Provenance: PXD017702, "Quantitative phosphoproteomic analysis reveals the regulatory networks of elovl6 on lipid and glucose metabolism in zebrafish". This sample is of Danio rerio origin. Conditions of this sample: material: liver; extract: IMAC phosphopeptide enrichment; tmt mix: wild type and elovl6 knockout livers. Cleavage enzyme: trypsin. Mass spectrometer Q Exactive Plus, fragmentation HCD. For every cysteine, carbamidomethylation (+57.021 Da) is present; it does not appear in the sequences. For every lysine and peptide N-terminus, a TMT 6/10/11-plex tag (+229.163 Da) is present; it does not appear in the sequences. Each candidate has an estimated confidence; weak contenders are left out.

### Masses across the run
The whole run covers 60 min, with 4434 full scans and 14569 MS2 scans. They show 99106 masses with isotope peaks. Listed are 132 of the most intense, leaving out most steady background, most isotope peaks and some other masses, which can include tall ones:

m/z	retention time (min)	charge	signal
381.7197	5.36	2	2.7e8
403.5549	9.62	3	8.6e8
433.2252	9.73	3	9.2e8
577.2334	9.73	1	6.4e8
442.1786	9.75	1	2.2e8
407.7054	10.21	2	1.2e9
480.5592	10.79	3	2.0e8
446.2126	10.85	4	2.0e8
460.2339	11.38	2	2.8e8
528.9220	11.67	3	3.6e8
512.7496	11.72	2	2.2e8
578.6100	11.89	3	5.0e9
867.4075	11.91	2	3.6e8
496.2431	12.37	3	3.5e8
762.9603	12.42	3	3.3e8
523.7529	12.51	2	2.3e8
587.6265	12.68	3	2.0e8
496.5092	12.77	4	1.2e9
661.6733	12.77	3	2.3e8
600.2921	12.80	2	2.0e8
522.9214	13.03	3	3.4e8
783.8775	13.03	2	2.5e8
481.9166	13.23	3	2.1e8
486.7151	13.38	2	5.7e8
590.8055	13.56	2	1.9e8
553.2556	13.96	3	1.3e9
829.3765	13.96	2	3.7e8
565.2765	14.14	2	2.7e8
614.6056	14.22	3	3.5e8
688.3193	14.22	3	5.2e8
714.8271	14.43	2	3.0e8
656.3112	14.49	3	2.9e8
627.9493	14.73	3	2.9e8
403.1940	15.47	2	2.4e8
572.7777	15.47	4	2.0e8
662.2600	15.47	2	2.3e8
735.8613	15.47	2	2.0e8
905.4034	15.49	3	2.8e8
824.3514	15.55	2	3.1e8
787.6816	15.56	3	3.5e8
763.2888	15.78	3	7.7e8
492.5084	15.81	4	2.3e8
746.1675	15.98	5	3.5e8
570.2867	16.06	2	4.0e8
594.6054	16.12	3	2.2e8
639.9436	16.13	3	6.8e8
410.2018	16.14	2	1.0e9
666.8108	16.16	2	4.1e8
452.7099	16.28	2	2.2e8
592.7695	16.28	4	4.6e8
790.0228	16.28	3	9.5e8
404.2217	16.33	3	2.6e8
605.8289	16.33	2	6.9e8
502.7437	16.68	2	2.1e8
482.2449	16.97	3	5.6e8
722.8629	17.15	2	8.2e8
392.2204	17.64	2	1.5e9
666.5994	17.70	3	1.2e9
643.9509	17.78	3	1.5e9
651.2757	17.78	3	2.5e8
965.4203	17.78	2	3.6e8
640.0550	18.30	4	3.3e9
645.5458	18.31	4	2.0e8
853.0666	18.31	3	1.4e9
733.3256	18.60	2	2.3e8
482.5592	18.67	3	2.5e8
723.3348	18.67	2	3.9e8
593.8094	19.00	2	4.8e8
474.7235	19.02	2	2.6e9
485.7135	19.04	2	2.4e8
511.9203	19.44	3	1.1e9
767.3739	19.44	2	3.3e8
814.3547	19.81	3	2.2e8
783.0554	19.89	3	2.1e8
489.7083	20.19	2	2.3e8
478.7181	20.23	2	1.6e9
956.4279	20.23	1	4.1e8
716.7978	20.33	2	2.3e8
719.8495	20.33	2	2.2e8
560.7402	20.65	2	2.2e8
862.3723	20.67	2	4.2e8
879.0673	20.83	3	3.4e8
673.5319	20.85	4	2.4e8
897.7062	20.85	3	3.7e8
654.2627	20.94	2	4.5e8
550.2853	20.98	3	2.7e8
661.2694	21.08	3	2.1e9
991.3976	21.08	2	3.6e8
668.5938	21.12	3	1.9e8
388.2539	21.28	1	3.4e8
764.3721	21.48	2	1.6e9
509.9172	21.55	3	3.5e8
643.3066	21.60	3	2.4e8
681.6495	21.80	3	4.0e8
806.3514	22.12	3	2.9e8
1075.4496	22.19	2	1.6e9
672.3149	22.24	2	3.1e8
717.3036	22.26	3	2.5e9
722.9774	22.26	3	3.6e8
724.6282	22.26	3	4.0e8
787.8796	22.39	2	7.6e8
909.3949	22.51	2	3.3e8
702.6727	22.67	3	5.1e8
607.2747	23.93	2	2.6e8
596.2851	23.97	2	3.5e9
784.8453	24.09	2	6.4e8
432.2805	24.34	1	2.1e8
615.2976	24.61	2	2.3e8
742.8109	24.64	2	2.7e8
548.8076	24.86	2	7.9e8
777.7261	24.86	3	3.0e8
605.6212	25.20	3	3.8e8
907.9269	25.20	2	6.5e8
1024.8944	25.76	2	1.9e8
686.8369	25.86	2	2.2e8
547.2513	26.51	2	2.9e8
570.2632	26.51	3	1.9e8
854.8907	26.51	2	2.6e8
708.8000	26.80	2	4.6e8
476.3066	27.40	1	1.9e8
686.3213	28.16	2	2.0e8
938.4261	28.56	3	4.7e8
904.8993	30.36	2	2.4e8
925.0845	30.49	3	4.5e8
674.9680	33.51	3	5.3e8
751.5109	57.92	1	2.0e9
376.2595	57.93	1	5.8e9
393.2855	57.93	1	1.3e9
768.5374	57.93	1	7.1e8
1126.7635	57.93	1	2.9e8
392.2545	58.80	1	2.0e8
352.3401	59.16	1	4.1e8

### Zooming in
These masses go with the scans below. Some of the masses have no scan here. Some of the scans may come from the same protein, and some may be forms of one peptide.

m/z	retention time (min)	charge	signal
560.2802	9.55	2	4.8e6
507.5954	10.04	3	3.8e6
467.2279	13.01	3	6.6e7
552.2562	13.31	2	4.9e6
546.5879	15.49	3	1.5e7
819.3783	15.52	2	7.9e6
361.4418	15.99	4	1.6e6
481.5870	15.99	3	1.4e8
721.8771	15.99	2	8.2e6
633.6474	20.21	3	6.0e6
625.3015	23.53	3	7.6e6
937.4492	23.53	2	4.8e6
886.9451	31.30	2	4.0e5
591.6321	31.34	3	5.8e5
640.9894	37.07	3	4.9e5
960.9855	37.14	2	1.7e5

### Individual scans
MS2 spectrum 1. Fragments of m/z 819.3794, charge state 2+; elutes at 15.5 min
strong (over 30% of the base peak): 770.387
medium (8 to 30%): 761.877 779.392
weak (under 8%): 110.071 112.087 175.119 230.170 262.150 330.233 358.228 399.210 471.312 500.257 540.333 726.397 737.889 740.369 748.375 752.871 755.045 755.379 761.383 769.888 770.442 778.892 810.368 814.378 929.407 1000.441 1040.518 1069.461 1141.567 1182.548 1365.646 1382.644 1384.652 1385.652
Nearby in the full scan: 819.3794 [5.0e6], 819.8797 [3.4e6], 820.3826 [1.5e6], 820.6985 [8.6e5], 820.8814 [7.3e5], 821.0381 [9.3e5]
Hits:
1. QLS[Phospho]ADNAETHSR (confidence 99%)
Source protein: Serine/threonine-protein kinase SIK3 homolog (zgc:66101, Q6NSM8)
Matched peaks:
| m/z | ion |
|---|---|
| 770.387 | precursor-H3PO4++ |
| 358.228 | b1+ |
| 814.378 | y7+ |
| 230.170 | intact tag |
| 175.119 | y1+ |
| 726.397 | b5-H3PO4+ |
| 500.257 | y4+ |
| 1182.548 | y11-H3PO4+ |
| 540.333 | b3-H3PO4+ |
| 1000.441 | y9+ |
| 471.312 | b2+ |
| 1069.461 | y10-H3PO4+ |
| 810.368 | precursor-H2O++ |
| 330.233 | a1+ |
| 110.071 | imm. H |
| 1040.518 | b8-H3PO4+ |
| 1141.567 | b9-H3PO4+ |
| 399.210 | y3+ |
| 262.150 | y2+ |
| 929.407 | y8+ |
| 112.087 | imm. R-NH3 |
| 1365.646 | b11-H3PO4+ |

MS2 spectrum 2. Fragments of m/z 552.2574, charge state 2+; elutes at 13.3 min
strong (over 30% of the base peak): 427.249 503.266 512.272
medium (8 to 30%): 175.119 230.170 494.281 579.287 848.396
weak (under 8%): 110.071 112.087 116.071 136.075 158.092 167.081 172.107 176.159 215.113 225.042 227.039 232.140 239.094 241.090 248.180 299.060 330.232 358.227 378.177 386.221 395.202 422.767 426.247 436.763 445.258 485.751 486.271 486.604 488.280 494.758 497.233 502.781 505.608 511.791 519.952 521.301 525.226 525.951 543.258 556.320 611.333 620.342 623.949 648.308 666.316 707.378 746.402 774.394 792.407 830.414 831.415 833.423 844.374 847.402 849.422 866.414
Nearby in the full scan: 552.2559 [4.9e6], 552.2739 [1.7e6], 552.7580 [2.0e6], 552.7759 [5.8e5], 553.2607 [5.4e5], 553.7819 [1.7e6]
Hits:
1. QS[Phospho]PSYGR (confidence 98%)
Source protein: Hornerin (HRNR, Q86YZ3, Homo sapiens), a common contaminant
Matched peaks:
| m/z | ion |
|---|---|
| 503.266 | precursor-H3PO4++ |
| 427.249 | b2-H3PO4+ |
| 579.287 | y5+ |
| 230.170 | intact tag |
| 175.119 | y1+ |
| 358.227 | b1+ |
| 136.075 | imm. Y |
| 330.232 | a1+ |
| 112.087 | imm. R-NH3 |
| 232.140 | y2+ |
| 395.202 | y3+ |
| 831.415 | b6-H3PO4+ |
| 158.092 | y1-NH3+ |
| 215.113 | y2-NH3+ |
| 611.333 | b4-H3PO4+ |
| 378.177 | y3-NH3+ |
| 648.308 | y6-H3PO4+ |
| 774.394 | b5-H3PO4+ |
| 525.226 | b2+ |
| 497.233 | a2+ |

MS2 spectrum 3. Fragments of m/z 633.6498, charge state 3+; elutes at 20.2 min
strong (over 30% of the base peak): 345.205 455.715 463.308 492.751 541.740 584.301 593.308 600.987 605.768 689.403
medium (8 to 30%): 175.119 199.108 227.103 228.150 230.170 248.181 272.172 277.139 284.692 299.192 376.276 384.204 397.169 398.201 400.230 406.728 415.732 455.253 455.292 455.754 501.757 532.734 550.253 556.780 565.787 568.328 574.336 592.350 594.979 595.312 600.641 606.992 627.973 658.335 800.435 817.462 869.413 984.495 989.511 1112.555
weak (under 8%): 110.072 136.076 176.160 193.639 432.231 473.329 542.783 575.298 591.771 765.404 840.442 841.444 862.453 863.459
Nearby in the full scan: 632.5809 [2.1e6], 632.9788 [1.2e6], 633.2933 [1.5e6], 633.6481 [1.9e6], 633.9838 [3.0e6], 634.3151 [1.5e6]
Hits:
1. RS[Phospho]LEDGDQPESK (confidence 99%)
Source protein: Far upstream element-binding protein 2 (khsrp, A0A8M1ND02)
Matched peaks:
| m/z | ion |
|---|---|
| 689.403 | y4+ |
| 541.740 | b7++ |
| 463.308 | y2+ |
| 600.987 | precursor-H3PO4+++ |
| 492.751 | b7-H3PO4++ |
| 455.715 | b5++ |
| 345.205 | y4++ |
| 605.768 | b8++ |
| 592.350 | y3+ |
| 230.170 | intact tag |
| 800.435 | y5-NH3+ |
| 406.728 | b5-H3PO4++ |
| 556.780 | b8-H3PO4++ |
| 376.276 | y1+ |
| 817.462 | y5+ |
| 398.201 | b4++ |
| 277.139 | b2++ |
| 627.973 | precursor-NH3+++ |
| 984.495 | b7-H3PO4+ |
| 574.336 | y3-H2O+ |
| 228.150 | b2-H3PO4++ |
| 989.511 | y7+ |
| 532.734 | b7-H2O++ |
| 284.692 | b3-H3PO4++ |
| 1112.555 | b8-H3PO4+ |
| 400.230 | y5-H2O++ |
| 199.108 | PE-CO internal |
| 227.103 | PE internal |
| 455.292 | b2-H3PO4+ |
| 193.639 | b1++ |

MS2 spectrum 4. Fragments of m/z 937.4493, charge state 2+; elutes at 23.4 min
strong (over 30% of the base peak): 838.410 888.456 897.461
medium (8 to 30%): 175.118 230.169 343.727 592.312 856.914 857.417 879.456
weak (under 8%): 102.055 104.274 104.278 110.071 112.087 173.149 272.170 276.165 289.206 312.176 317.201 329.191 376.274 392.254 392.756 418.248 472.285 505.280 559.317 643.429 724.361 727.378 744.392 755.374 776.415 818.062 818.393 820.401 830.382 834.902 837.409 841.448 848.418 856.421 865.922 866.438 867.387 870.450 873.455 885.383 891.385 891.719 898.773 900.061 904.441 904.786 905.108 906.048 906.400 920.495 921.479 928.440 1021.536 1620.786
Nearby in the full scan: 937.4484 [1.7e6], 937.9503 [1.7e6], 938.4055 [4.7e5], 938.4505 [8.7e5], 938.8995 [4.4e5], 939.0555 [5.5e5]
Hits:
1. STSSYT[Phospho]PPGQSPVTR (confidence 98%)
Source protein: Sorting nexin-16 isoform X1 (snx16, A0AC58IPX2)
Matched peaks:
| m/z | ion |
|---|---|
| 888.456 | precursor-H3PO4++ |
| 838.410 | b6-H3PO4+ |
| 230.169 | intact tag |
| 175.118 | y1+ |
| 592.312 | b4+ |
| 921.479 | y9-NH3+ |
| 317.201 | b1+ |
| 472.285 | y4+ |
| 418.248 | b2+ |
| 755.374 | b5+ |
| 920.495 | y9-H2O+ |
| 928.440 | precursor-H2O++ |
| 505.280 | b3+ |
| 1021.536 | y10-H3PO4+ |
| 841.448 | y8+ |
| 727.378 | a5+ |
| 744.392 | y7+ |
| 559.317 | y5+ |
| 289.206 | a1+ |
| 112.087 | imm. R-NH3 |
| 276.165 | y2+ |

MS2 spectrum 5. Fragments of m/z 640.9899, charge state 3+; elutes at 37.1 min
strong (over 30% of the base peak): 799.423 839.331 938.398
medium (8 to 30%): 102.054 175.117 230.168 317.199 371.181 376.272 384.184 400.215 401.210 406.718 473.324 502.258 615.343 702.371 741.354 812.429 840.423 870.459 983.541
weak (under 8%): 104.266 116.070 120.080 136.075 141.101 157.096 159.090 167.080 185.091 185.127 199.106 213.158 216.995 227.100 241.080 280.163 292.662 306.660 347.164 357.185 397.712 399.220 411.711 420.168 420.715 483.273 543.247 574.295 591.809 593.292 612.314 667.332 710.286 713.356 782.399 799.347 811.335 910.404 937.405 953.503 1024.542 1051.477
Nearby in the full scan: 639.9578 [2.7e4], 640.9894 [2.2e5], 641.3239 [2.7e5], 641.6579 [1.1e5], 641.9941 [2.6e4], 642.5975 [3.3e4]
Hits:
1. SPS[Phospho]EEVIAPSITPER (confidence 95%)
2. S[Phospho]PSEEVIAPSITPER (confidence 5%)
Source protein: Myosin IXb (myo9b, E7FFP7)
Matched peaks for the first candidate:
| m/z | ion |
|---|---|
| 799.423 | y7+ |
| 839.331 | b5+ |
| 938.398 | b6+ |
| 741.354 | b5-H3PO4+ |
| 870.459 | y8+ |
| 840.423 | b6-H3PO4+ |
| 702.371 | y6+ |
| 400.215 | y7++ |
| 175.117 | y1+ |
| 502.258 | y4+ |
| 384.184 | y3-NH3+ |
| 401.210 | y3+ |
| 983.541 | y9+ |
| 230.168 | intact tag |
| 317.199 | b1+ |
| 615.343 | y5+ |
| 102.054 | imm. E |
| 910.404 | a6+ |
| 612.314 | b4-H3PO4+ |
| 185.091 | PS internal |
| 1024.542 | b8-H3PO4+ |
| 157.096 | PS-CO internal |
| 483.273 | b3-H3PO4+ |
| 167.080 | PS-H2O internal |
| 953.503 | b7-H3PO4+ |
| 782.399 | y7-NH3+ |
| 1051.477 | b7+ |
| 227.100 | PE internal |
| 399.220 | PSIT internal |
| 710.286 | b4+ |
| 199.106 | TP internal |
| 185.127 | IA internal |
| 213.158 | VI internal |
| 811.335 | a5+ |

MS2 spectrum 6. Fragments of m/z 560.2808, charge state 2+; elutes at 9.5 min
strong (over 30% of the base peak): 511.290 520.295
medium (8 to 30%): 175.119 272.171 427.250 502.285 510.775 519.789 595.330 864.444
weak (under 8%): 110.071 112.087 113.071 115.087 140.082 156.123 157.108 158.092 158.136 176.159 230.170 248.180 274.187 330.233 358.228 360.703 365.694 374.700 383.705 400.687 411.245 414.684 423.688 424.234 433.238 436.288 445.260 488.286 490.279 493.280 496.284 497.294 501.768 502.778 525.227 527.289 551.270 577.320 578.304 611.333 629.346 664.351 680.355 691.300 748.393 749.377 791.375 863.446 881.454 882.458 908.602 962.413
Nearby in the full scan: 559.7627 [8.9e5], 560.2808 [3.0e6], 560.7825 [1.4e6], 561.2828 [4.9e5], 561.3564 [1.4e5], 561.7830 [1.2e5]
Hits:
1. QS[Phospho]PSHVR (confidence 98%)
Source protein: Hornerin (HRNR, Q86YZ3, Homo sapiens), a common contaminant
Matched peaks:
| m/z | ion |
|---|---|
| 511.290 | precursor-H3PO4++ |
| 595.330 | y5+ |
| 427.250 | b2-H3PO4+ |
| 175.119 | y1+ |
| 230.170 | intact tag |
| 110.071 | imm. H |
| 551.270 | precursor-H2O++ |
| 358.228 | b1+ |
| 664.351 | y6-H3PO4+ |
| 112.087 | imm. R-NH3 |
| 374.700 | b5-H3PO4++ |
| 274.187 | y2+ |
| 525.227 | b2+ |
| 577.320 | y5-H2O+ |
| 611.333 | b4-H3PO4+ |
| 158.092 | y1-NH3+ |
| 411.245 | y3+ |
| 157.108 | y1-H2O+ |
| 330.233 | a1+ |
| 424.234 | b6-H3PO4++ |
| 691.300 | b4-H2O+ |
| 423.688 | b5++ |
| 414.684 | b5-H2O++ |
| 578.304 | y5-NH3+ |
| 748.393 | b5-H3PO4+ |

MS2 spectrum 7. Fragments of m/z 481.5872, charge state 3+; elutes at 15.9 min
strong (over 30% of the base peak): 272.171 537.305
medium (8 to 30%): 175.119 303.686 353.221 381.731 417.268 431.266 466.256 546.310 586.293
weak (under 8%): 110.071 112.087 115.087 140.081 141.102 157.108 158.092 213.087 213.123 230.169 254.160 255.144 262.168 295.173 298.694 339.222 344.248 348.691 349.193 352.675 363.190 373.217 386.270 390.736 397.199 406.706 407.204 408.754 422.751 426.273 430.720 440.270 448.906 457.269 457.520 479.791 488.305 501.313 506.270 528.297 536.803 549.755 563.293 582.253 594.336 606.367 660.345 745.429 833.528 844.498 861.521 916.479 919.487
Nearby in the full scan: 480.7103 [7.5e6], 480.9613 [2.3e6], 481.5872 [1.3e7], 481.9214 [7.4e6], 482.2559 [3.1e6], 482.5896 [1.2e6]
Hits:
1. RHT[Phospho]VGVPDPR (confidence 99%)
Source protein: Serine/threonine-protein kinase SIK3 homolog (zgc:66101, Q6NSM8)
Matched peaks:
| m/z | ion |
|---|---|
| 272.171 | y2+ |
| 537.305 | b8-H3PO4++ |
| 175.119 | y1+ |
| 303.686 | b3-H3PO4++ |
| 431.266 | b6-H3PO4++ |
| 381.731 | b5-H3PO4++ |
| 353.221 | b4-H3PO4++ |
| 586.293 | b8++ |
| 255.144 | y2-NH3+ |
| 213.087 | PD internal |
| 430.720 | b5++ |
| 254.160 | y2-H2O+ |
| 110.071 | imm. H |
| 352.675 | b3++ |
| 479.791 | b7-H3PO4++ |
| 386.270 | b1+ |
| 158.092 | y1-NH3+ |
| 262.168 | b2++ |
| 112.087 | imm. R-NH3 |
| 157.108 | y1-H2O+ |
| 606.367 | b3-H3PO4+ |
| 861.521 | b6-H3PO4+ |
| 230.169 | intact tag |

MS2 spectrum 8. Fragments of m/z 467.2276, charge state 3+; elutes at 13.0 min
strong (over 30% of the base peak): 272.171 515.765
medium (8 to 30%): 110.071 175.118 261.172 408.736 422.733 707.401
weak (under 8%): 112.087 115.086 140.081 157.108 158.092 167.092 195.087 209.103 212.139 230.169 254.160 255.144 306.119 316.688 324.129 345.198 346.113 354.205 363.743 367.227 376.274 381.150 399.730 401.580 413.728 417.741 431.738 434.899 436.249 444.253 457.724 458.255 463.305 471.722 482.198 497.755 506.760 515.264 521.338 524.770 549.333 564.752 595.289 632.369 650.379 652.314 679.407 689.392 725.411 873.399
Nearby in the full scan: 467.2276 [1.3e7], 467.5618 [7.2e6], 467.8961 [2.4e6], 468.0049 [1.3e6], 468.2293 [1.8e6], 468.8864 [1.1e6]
Hits:
1. HS[Phospho]LTGHADPR (confidence 95%)
2. HSLT[Phospho]GHADPR (confidence 5%)
Source protein: Serine/threonine-protein kinase SIK3 homolog (zgc:66101, Q6NSM8)
Matched peaks for the first candidate:
| m/z | ion |
|---|---|
| 272.171 | y2+ |
| 515.765 | b8-H3PO4++ |
| 110.071 | imm. H |
| 175.118 | y1+ |
| 707.401 | b5-H3PO4+ |
| 422.733 | b6-H3PO4++ |
| 324.129 | HAD internal |
| 255.144 | y2-NH3+ |
| 436.249 | b2-H3PO4+ |
| 549.333 | b3-H3PO4+ |
| 167.092 | GH-CO internal |
| 381.150 | GHAD internal |
| 230.169 | intact tag |
| 650.379 | b4-H3PO4+ |
| 367.227 | b1+ |
| 254.160 | y2-H2O+ |
| 564.752 | b8++ |
| 458.255 | b7-H3PO4++ |
| 195.087 | GH internal |
| 471.722 | b6++ |
| 158.092 | y1-NH3+ |
| 112.087 | imm. R-NH3 |
| 209.103 | HA internal |
| 354.205 | b5-H3PO4++ |
| 652.314 | y6+ |
| 595.289 | y5+ |
| 157.108 | y1-H2O+ |

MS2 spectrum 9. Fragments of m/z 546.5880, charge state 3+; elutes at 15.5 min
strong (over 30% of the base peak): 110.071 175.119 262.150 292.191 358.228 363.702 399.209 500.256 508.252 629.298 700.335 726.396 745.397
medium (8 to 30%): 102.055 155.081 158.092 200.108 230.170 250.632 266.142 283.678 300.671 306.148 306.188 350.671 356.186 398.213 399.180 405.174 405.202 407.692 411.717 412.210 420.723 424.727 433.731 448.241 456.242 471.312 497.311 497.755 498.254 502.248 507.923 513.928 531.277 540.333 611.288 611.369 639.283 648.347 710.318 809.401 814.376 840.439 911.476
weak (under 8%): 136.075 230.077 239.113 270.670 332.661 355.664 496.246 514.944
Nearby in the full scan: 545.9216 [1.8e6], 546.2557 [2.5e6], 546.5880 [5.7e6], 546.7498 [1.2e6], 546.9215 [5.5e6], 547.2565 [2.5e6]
Same neutral mass as scan 1, at another charge and at about the same time. Shared peaks include scan 1's b1+, b2+, y1+, y2+, y3+, y4+ and y7+.
Hits:
1. QLS[Phospho]ADNAETHSR (confidence 99%)
Source protein: Serine/threonine-protein kinase SIK3 homolog (zgc:66101, Q6NSM8)
Matched peaks:
| m/z | ion |
|---|---|
| 500.256 | y4+ |
| 629.298 | y5+ |
| 726.396 | b5-H3PO4+ |
| 399.209 | y3+ |
| 262.150 | y2+ |
| 700.335 | y6+ |
| 358.228 | b1+ |
| 110.071 | imm. H |
| 175.119 | y1+ |
| 840.439 | b6-H3PO4+ |
| 513.928 | precursor-H3PO4+++ |
| 611.369 | b4-H3PO4+ |
| 540.333 | b3-H3PO4+ |
| 250.632 | y4++ |
| 200.108 | y3++ |
| 611.288 | y5-H2O+ |
| 471.312 | b2+ |
| 814.376 | y7+ |
| 306.148 | y5-H2O++ |
| 230.170 | intact tag |
| 102.055 | imm. E |
| 350.671 | y6++ |
| 407.692 | y7++ |
| 911.476 | b7-H3PO4+ |
| 399.180 | y7-NH3++ |
| 158.092 | y1-NH3+ |
| 230.077 | DN internal |
| 239.113 | TH internal |

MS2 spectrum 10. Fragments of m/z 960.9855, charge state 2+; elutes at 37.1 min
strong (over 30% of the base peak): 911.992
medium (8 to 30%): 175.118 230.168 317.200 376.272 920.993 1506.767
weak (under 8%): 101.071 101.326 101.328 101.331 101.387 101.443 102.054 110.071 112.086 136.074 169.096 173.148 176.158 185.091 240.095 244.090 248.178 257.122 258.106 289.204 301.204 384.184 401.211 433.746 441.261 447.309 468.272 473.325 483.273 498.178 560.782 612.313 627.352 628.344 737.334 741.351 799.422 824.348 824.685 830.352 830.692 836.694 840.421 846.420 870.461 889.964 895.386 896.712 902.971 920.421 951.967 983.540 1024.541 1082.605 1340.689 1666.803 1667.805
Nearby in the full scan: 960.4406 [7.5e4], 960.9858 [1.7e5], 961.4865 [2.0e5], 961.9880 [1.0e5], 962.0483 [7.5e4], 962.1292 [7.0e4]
The same neutral mass as scan 5, in a different charge state and at about the same time. Recurring here: that scan's b1+, y1+, y3+, y7+, y8+ and y9+.
Hits:
1. SPS[Phospho]EEVIAPSITPER (confidence 90%)
Source protein: Myosin IXb (myo9b, E7FFP7)
Matched peaks:
| m/z | ion |
|---|---|
| 911.992 | precursor-H3PO4++ |
| 317.200 | b1+ |
| 230.168 | intact tag |
| 175.118 | y1+ |
| 1506.767 | y14-H3PO4+ |
| 799.422 | y7+ |
| 951.967 | precursor-H2O++ |
| 483.273 | b3-H3PO4+ |
| 289.204 | a1+ |
| 870.461 | y8+ |
| 1082.605 | y10+ |
| 840.421 | b6-H3PO4+ |
| 102.054 | imm. E |
| 612.313 | b4-H3PO4+ |
| 983.540 | y9+ |
| 1024.541 | b8-H3PO4+ |
| 741.351 | b5-H3PO4+ |
| 384.184 | y3-NH3+ |
| 401.211 | y3+ |
| 1340.689 | y12+ |
| 185.091 | PS internal |
| 169.096 | AP internal |
| 112.086 | imm. R-NH3 |

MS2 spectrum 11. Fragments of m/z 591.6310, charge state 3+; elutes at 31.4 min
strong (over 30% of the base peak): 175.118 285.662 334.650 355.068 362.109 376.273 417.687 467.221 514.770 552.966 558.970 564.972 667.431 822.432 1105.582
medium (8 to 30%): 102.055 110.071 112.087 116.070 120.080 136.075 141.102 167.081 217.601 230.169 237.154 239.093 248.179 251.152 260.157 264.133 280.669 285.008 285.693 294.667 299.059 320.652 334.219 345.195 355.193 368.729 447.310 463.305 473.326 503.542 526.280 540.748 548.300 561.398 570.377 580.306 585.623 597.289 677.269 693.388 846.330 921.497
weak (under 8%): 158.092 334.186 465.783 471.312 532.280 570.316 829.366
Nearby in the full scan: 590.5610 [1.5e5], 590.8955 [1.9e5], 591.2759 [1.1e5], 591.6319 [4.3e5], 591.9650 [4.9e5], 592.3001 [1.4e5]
Hits:
1. DRS[Phospho]PSVEIIYER (confidence 99%)
Source protein: E3 ubiquitin-protein ligase Topors (toporsb, A0A0R4ICA2)
Matched peaks:
| m/z | ion |
|---|---|
| 285.662 | b3-H3PO4++ |
| 558.970 | precursor-H3PO4+++ |
| 175.118 | y1+ |
| 1105.582 | y9+ |
| 334.650 | b3++ |
| 822.432 | y6+ |
| 417.687 | b5-H2O++ |
| 467.221 | y3+ |
| 136.075 | imm. Y |
| 540.748 | b7++ |
| 693.388 | y5+ |
| 580.306 | y4+ |
| 921.497 | y7+ |
| 230.169 | intact tag |
| 548.300 | b8-H3PO4++ |
| 112.087 | imm. R-NH3 |
| 585.623 | precursor-H2O+++ |
| 345.195 | b1+ |
| 251.152 | b2++ |
| 597.289 | b8++ |
| 102.055 | imm. E |
| 334.186 | b4-H3PO4++ |
| 158.092 | y1-NH3+ |
| 570.316 | b3-H3PO4+ |

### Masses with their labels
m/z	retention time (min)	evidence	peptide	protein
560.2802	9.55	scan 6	QS[Phospho]PSHVR	HRNR of Homo sapiens, a contaminant
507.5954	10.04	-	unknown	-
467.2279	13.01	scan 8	HS[Phospho]LTGHADPR (site uncertain)	zgc:66101
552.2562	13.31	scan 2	QS[Phospho]PSYGR	HRNR of Homo sapiens, a contaminant
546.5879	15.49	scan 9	QLS[Phospho]ADNAETHSR	zgc:66101
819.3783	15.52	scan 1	QLS[Phospho]ADNAETHSR	zgc:66101
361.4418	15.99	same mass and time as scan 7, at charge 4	RHT[Phospho]VGVPDPR	zgc:66101
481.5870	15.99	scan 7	RHT[Phospho]VGVPDPR	zgc:66101
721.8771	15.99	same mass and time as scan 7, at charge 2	RHT[Phospho]VGVPDPR	zgc:66101
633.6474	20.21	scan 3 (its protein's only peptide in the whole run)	RS[Phospho]LEDGDQPESK	khsrp (rests on one peptide)
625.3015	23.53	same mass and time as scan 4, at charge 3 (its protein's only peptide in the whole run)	STSSYT[Phospho]PPGQSPVTR	snx16 (rests on one peptide)
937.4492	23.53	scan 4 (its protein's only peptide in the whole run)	STSSYT[Phospho]PPGQSPVTR	snx16 (rests on one peptide)
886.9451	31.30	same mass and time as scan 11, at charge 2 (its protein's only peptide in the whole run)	DRS[Phospho]PSVEIIYER	toporsb (rests on one peptide)
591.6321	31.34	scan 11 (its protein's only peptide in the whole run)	DRS[Phospho]PSVEIIYER	toporsb (rests on one peptide)
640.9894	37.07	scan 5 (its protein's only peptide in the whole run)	SPS[Phospho]EEVIAPSITPER (site uncertain)	myo9b (rests on one peptide)
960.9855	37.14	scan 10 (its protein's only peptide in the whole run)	SPS[Phospho]EEVIAPSITPER	myo9b (rests on one peptide)

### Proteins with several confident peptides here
- Scans 1, 7, 8 and 9: 3 peptides of Serine/threonine-protein kinase SIK3 homolog (zgc:66101, Q6NSM8). These scans cover residues 451-460, 819-830 and 913-922 of its 1187 residues.
- Scans 2 and 6: 2 peptides of Hornerin (HRNR, Q86YZ3, Homo sapiens), a common contaminant. These scans cover residues 305-311 and 902-908 of its 2850 residues.